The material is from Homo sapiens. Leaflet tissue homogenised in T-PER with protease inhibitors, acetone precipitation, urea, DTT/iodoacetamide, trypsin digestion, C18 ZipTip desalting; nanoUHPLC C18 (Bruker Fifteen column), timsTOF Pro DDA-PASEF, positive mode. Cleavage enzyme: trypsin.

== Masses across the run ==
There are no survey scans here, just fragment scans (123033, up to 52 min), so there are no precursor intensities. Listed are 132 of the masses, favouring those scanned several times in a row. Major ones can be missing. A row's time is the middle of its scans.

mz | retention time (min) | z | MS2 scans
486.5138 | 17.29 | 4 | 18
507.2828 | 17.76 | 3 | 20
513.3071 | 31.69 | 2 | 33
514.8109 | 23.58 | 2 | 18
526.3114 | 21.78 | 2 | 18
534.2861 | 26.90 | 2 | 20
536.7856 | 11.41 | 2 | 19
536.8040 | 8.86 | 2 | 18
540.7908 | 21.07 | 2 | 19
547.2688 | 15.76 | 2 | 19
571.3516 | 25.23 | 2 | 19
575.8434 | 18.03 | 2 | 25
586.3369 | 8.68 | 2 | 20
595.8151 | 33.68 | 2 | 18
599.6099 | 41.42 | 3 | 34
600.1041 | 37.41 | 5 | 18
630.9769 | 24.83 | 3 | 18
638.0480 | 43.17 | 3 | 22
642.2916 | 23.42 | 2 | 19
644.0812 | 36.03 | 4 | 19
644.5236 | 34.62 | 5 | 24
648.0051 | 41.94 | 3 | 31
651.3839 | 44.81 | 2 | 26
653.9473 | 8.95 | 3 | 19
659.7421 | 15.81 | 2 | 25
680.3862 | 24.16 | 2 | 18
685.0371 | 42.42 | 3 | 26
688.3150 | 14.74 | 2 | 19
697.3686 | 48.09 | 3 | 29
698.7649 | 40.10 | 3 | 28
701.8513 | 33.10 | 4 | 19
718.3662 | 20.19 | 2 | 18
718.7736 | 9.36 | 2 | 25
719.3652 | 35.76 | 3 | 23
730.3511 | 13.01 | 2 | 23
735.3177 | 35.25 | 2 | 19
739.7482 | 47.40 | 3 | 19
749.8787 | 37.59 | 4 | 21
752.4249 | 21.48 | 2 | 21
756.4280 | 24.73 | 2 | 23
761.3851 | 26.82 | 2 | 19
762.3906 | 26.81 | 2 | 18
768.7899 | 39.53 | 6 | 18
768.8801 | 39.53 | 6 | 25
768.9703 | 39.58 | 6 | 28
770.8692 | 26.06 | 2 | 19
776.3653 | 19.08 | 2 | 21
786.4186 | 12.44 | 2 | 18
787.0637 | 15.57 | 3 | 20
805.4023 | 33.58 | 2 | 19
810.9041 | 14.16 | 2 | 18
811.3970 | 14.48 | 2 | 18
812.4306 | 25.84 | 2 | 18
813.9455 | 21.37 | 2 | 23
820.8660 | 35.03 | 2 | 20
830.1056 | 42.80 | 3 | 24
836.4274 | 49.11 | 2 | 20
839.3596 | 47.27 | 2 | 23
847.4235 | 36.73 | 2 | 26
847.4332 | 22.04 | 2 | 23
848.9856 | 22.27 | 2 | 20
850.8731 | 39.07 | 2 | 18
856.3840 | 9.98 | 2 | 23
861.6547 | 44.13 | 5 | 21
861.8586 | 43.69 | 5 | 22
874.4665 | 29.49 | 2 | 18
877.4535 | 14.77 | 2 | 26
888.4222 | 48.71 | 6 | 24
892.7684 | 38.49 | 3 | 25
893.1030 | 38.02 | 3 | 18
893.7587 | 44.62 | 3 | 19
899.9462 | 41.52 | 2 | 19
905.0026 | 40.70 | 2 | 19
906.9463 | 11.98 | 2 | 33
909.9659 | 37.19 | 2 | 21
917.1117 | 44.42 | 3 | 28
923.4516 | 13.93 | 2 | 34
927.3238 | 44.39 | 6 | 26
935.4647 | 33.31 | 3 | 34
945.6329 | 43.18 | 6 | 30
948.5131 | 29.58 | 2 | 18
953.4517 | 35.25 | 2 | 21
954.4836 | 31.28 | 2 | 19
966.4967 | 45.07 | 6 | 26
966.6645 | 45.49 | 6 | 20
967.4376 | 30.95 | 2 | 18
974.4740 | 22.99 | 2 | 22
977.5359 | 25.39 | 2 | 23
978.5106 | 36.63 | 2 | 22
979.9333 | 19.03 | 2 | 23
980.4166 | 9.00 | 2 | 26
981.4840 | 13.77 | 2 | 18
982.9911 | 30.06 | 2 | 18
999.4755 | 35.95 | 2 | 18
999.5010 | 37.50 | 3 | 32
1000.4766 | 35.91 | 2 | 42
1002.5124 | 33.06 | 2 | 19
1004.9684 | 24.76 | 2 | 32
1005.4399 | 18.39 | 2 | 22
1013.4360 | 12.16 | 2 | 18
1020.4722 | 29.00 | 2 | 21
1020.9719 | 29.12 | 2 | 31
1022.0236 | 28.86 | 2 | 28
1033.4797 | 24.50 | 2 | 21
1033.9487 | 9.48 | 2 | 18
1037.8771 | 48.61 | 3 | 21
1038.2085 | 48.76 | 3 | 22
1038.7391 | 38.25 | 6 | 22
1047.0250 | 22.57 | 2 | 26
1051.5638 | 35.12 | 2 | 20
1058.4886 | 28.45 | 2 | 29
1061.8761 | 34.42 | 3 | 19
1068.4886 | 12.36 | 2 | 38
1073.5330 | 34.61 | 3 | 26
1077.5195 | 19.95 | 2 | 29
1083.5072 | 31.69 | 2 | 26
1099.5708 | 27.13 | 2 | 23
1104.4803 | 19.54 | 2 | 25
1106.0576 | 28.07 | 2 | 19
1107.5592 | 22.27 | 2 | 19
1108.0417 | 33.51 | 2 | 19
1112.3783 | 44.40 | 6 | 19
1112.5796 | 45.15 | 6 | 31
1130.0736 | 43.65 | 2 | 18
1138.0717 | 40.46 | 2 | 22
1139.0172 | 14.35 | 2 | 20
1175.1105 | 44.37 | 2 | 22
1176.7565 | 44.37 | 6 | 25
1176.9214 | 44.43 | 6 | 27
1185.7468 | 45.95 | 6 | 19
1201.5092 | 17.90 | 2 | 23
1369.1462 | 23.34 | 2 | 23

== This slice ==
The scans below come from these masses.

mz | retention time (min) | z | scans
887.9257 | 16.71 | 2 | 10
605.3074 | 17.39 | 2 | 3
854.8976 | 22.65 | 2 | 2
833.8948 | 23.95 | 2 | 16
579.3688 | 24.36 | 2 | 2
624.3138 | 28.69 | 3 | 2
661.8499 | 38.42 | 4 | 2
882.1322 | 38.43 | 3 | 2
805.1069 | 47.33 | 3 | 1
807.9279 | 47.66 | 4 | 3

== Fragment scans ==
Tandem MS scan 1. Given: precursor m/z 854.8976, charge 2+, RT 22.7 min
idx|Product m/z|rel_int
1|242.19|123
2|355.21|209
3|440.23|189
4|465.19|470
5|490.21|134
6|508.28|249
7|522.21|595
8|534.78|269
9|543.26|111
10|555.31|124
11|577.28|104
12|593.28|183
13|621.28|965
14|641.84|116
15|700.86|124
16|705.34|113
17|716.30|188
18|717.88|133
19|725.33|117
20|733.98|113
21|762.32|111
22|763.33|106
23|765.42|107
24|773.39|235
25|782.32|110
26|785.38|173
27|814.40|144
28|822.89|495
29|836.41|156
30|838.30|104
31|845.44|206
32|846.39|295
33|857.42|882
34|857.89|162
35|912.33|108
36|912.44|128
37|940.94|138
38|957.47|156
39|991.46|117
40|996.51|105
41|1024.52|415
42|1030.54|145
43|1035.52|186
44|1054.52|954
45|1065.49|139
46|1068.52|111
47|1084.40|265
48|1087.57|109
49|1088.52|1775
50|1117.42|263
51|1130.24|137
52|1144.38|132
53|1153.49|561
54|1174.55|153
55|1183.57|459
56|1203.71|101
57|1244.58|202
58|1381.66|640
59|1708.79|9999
Putative IDs:
1) [Delta:H(2)C(2)]-DWHGVPGQVDAAM[Oxidation]AGR [doubtful]
Annotated peaks: b3 = 465.19, b4 = 522.21, a5 = 593.28, b5 = 621.28, prec-NH3++ = 846.39, y10 = 991.46, y11-CH4SO = 1024.52, y11 = 1088.52, y13 = 1244.58, y14 = 1381.66, prec = 1708.79

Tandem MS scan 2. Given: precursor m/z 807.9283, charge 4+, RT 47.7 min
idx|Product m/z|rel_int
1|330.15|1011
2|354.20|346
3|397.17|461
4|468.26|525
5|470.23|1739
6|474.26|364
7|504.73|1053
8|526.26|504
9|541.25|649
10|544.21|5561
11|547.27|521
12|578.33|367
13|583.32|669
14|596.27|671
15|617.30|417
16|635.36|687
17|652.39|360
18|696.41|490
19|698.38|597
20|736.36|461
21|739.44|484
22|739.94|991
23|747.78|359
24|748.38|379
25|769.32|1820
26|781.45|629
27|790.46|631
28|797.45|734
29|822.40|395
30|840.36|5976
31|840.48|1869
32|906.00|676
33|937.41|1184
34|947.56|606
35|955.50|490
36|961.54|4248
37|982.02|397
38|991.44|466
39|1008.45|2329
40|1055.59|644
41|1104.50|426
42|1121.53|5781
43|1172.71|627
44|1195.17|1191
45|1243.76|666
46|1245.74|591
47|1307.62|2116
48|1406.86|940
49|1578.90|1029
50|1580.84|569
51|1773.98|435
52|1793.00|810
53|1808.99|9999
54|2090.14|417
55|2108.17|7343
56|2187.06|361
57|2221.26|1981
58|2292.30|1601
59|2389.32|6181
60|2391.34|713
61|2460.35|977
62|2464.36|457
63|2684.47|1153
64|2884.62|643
Putative IDs:
1) PSDPM[Oxidation]PQAPALWIETTAYALLHLLLHEGK [fairly confident]
Annotated peaks: b4 = 397.17, internal PALW = 468.26, y4 = 470.23, b5 = 544.21, internal PQAPAL = 578.33, y5 = 583.32, y6 = 696.41, y13++ = 739.44, b7 = 769.32, y14-NH3++ = 781.45, b8 = 840.36, y15++ = 840.48, b9 = 937.41, y17++ = 961.54, b10 = 1008.45, b11-NH3 = 1104.50, b11 = 1121.53, y10 = 1172.71, y21++ = 1195.17, y11 = 1243.76, b12 = 1307.62, y14 = 1578.90, y16 = 1808.99, y18-H2O = 2090.14, y18 = 2108.17, y19 = 2221.26, y20 = 2292.30, y21 = 2389.32, y22 = 2460.35

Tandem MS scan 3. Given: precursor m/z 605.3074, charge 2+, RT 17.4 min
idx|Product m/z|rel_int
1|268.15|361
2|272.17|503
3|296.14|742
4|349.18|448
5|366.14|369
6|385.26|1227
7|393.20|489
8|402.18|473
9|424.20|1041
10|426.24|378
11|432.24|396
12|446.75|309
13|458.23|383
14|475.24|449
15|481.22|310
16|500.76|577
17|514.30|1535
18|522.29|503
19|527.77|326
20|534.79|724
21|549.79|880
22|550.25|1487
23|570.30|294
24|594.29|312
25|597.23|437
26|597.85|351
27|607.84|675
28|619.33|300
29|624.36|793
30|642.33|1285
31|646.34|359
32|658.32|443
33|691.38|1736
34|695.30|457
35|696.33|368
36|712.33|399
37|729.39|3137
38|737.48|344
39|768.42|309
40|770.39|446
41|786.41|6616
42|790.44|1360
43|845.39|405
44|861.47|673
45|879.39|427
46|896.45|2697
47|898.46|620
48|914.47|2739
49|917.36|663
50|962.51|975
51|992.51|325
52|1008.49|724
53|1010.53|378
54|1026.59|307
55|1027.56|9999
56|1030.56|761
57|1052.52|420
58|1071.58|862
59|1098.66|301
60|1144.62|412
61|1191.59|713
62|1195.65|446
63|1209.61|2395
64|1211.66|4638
Putative IDs: no confident match

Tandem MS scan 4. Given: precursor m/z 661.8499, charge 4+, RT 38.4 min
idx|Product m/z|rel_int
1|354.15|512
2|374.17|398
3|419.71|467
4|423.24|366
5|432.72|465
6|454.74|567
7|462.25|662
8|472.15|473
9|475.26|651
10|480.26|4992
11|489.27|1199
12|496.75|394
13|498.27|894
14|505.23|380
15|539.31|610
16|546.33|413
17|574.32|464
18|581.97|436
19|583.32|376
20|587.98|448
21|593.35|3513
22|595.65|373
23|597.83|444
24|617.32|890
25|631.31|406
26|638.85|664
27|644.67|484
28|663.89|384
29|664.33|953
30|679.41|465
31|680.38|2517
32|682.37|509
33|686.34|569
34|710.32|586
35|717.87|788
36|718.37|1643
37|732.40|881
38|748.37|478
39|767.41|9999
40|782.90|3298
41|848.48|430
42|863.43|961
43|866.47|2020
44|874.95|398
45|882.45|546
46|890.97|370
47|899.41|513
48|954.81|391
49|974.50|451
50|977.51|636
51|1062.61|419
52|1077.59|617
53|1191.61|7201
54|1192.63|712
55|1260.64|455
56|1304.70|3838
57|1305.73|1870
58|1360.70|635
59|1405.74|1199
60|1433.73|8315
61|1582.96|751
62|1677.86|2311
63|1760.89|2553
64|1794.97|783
Putative IDs:
1) SLSGPREHIVDLEMLTVSSIGTFR [confident]
Annotated peaks: internal LEM = 374.17, y3 = 423.24, b8++ = 432.72, y4-H2O = 462.25, y9-H2O++ = 475.26, y4 = 480.26, b9++ = 489.27, y5 = 593.35, y6 = 680.38, y13-H2O++ = 718.37, y7 = 767.41, b14++ = 782.90, y8 = 866.47, y16-NH3++ = 882.45, y16++ = 890.97, b18-NH3++ = 974.50, b9 = 977.51, y10-H2O = 1062.61, b11 = 1191.61, b12 = 1304.70, a13 = 1405.74, b13 = 1433.73, b15 = 1677.86, b16-H2O = 1760.89

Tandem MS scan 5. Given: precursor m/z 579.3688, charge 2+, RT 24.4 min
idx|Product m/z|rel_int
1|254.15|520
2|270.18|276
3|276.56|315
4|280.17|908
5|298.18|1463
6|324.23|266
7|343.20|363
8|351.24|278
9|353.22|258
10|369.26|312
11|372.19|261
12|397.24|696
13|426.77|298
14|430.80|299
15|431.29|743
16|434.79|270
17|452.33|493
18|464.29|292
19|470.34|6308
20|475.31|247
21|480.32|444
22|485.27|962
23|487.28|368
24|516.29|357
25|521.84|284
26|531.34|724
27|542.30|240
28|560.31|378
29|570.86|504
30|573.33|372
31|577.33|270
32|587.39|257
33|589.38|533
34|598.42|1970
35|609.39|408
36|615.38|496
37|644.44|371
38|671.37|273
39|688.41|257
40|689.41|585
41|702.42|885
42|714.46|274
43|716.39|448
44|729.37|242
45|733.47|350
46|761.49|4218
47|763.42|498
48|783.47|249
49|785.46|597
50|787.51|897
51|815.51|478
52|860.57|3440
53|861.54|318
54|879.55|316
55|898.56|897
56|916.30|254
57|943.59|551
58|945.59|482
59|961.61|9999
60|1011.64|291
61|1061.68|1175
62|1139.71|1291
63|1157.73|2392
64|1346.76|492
Putative IDs:
1) VIPSYPKILK [fairly confident]
2) VIPSYKPILK [doubtful]
Annotated peaks, assuming the first: b4 = 397.24, y8-H2O++ = 464.29, b5-H2O = 542.30, b5 = 560.31, prec-NH3++ = 570.86, y5 = 598.42, y6 = 761.49, b7 = 785.46, y8 = 945.59, b9 = 1011.64, prec = 1157.73

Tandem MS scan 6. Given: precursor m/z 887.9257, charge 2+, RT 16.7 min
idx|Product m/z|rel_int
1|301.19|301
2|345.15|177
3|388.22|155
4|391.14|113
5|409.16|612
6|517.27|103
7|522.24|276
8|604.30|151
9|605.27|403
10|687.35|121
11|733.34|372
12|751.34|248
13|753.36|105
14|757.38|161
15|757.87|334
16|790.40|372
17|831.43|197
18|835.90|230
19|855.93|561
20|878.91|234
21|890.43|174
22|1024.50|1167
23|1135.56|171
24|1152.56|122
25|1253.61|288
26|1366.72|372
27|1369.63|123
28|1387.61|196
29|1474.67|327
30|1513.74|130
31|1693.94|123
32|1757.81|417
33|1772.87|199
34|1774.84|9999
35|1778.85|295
Putative IDs:
1) NFM[Oxidation]LTQPHSVSESPGK [confident]
Annotated peaks: y3 = 301.19, b3-CH4SO = 345.15, y4 = 388.22, b3-H2O = 391.14, b3 = 409.16, y5 = 517.27, b4 = 522.24, y6 = 604.30, b5-H2O = 605.27, b6-H2O = 733.34, b6 = 751.34, y14++ = 757.38, y8 = 790.40, prec-CH4SO++ = 855.93, prec-H2O++ = 878.91, y10 = 1024.50, y11-NH3 = 1135.56, y11 = 1152.56, y12 = 1253.61, y13 = 1366.72, b12-H2O = 1369.63, b12 = 1387.61, b13 = 1474.67, y14 = 1513.74, prec = 1774.84

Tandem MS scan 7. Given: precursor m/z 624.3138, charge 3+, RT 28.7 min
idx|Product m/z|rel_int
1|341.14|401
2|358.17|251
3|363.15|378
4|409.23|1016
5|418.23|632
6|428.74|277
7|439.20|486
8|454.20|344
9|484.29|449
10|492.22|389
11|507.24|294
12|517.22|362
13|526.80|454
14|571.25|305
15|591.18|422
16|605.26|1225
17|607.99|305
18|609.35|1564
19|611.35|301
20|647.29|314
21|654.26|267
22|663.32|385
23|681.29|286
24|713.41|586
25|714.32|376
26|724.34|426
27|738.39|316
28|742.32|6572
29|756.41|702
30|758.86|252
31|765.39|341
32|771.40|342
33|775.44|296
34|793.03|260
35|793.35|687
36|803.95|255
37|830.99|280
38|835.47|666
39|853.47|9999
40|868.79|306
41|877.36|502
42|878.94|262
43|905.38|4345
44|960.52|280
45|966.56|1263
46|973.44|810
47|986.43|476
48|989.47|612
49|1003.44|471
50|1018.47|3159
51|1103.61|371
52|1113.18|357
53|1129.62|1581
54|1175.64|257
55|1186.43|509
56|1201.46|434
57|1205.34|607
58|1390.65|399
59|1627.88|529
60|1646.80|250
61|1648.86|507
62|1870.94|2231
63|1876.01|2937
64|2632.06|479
Putative IDs:
1) PQDTYHYLPFSLPHR [confident]
Annotated peaks: b3 = 341.14, b6-NH3++ = 363.15, y3 = 409.23, b5 = 605.26, y5 = 609.35, a6 = 714.32, b6 = 742.32, y7-H2O = 835.47, y7 = 853.47, b7 = 905.38, y8 = 966.56, b8 = 1018.47, y9 = 1129.62, prec = 1870.94

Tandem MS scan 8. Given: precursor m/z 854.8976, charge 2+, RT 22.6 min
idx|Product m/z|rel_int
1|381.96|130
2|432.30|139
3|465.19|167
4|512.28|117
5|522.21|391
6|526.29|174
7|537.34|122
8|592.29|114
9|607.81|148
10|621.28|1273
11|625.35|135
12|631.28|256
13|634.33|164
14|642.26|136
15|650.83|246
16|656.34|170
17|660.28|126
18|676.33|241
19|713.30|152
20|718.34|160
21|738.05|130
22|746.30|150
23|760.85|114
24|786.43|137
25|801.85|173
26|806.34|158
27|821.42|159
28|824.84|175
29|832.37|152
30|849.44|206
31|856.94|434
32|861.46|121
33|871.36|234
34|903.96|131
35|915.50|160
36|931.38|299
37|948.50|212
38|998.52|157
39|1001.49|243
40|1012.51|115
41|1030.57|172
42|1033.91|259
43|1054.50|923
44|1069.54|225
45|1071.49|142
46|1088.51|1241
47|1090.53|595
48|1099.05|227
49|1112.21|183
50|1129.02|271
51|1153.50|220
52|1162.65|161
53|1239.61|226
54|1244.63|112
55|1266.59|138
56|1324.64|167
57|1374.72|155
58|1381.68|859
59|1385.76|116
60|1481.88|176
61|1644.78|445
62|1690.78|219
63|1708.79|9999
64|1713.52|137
Putative IDs:
1) [Delta:H(2)C(2)]-DWHGVPGQVDAAM[Oxidation]AGR [doubtful]
Annotated peaks: b3 = 465.19, b4 = 522.21, y6 = 592.29, b5 = 621.28, b6 = 718.34, y11-NH3 = 1071.49, y11 = 1088.51, y14 = 1381.68, prec = 1708.79

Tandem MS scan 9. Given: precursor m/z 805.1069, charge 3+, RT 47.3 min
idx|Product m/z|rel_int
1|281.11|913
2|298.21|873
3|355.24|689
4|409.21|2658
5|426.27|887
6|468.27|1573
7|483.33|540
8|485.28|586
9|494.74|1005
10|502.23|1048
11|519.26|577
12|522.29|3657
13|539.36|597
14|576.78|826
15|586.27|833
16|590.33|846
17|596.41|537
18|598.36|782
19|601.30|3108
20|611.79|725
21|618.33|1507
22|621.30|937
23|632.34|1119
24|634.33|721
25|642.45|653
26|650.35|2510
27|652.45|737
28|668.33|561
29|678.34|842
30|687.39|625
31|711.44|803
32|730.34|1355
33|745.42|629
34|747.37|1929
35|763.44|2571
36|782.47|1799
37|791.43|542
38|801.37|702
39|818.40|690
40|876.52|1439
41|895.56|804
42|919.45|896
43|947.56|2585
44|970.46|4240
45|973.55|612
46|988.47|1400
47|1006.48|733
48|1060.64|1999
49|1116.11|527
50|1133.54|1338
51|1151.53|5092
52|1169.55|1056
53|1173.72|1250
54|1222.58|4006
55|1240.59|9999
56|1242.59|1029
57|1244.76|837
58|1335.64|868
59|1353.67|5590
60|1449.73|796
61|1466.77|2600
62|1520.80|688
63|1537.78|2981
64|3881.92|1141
Putative IDs:
1) QLYNVEATSYALLALLQLKDF [confident]
Annotated peaks: y2 = 281.11, internal ALL = 298.21, internal LLQ = 355.24, y3 = 409.21, internal ALLQ = 426.27, internal QLKD = 485.28, b4-NH3 = 502.23, b4 = 519.26, y4 = 522.29, a5 = 590.33, b5-NH3 = 601.30, b5 = 618.33, y5-H2O = 632.34, y5 = 650.35, b6-NH3 = 730.34, y6-H2O = 745.42, b6 = 747.37, y6 = 763.44, b7-NH3 = 801.37, b7 = 818.40, y7 = 876.52, b8 = 919.45, y8 = 947.56, b9-H2O = 988.47, b9 = 1006.48, y9 = 1060.64, b20-NH3++ = 1116.11, b10-H2O = 1151.53, b10 = 1169.55, y10 = 1173.72, b11-H2O = 1222.58, b11 = 1240.59, y11 = 1244.76, b12-H2O = 1335.64, b12 = 1353.67, b13-NH3 = 1449.73, b13 = 1466.77, b14 = 1537.78

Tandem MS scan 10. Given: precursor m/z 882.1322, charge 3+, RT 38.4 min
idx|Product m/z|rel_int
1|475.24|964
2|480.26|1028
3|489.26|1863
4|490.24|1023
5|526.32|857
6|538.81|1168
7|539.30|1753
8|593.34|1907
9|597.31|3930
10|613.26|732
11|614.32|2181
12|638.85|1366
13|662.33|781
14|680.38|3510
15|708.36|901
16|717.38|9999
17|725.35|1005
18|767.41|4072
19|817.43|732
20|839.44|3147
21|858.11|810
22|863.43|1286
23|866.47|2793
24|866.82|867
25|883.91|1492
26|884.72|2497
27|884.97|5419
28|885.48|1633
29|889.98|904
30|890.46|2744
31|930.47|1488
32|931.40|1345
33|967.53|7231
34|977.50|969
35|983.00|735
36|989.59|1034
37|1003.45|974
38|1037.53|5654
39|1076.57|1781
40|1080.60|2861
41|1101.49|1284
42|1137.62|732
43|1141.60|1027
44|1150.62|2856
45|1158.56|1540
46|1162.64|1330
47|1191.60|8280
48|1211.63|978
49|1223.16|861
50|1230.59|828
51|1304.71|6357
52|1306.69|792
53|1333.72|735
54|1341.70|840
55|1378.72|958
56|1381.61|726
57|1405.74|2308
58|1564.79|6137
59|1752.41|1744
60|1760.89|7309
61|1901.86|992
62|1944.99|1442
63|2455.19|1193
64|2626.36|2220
Same neutral mass as scan 4, at another charge and at about the same time. Shared peaks include scan 4's b9++, b11, b12, y4, y5, y6, y7 and y8.
Putative IDs:
1) SLSGPREHIVDLEMLTVSSIGTFR [confident]
Annotated peaks: y4 = 480.26, b9++ = 489.26, y5 = 593.34, y11-H2O++ = 597.31, y12-NH3++ = 662.33, y6 = 680.38, b13-H2O++ = 708.36, b13++ = 717.38, y7 = 767.41, b15++ = 839.44, y8 = 866.47, b17-H2O++ = 930.47, y9 = 967.53, b9 = 977.50, b18++ = 983.00, b10 = 1076.57, y10 = 1080.60, y20-H2O++ = 1141.60, y20++ = 1150.62, b11 = 1191.60, y11 = 1211.63, b12 = 1304.71, b14 = 1564.79, b16-H2O = 1760.89
Probably co-isolated: SNALDIIFQTDLTGQK, charge 2, m/z 882.46; its peaks: b6 = 614.32, y8 = 890.46, y9 = 1037.53, y12 = 1378.72

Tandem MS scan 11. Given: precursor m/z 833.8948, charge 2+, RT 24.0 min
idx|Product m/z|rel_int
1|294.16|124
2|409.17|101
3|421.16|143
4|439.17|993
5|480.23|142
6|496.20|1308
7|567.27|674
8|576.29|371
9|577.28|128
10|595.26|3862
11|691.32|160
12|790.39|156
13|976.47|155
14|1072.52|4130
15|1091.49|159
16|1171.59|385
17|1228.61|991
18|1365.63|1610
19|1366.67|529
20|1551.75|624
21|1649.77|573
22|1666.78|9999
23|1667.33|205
Putative IDs:
1) DWHGVPGQVDAAMAGR [fairly confident]
Annotated peaks: internal HGV = 294.16, b3-H2O = 421.16, b3 = 439.17, internal WHGV = 480.23, b4 = 496.20, a5 = 567.27, y6 = 576.29, b5 = 595.26, y7 = 691.32, y8 = 790.39, b9 = 976.47, y11 = 1072.52, b10 = 1091.49, y12 = 1171.59, y13 = 1228.61, y15 = 1551.75, prec = 1666.78

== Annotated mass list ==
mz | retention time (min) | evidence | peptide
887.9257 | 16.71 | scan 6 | NFM[Oxidation]LTQPHSVSESPGK
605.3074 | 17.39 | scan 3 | not assigned
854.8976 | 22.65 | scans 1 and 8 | [Delta:H(2)C(2)]-DWHGVPGQVDAAM[Oxidation]AGR (only a guess)
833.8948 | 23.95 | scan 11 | DWHGVPGQVDAAMAGR
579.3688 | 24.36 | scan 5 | VIPSYPKILK
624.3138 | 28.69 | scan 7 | PQDTYHYLPFSLPHR
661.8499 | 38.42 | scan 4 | SLSGPREHIVDLEMLTVSSIGTFR
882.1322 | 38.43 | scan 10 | SLSGPREHIVDLEMLTVSSIGTFR
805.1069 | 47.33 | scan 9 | QLYNVEATSYALLALLQLKDF
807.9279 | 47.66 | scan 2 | PSDPM[Oxidation]PQAPALWIETTAYALLHLLLHEGK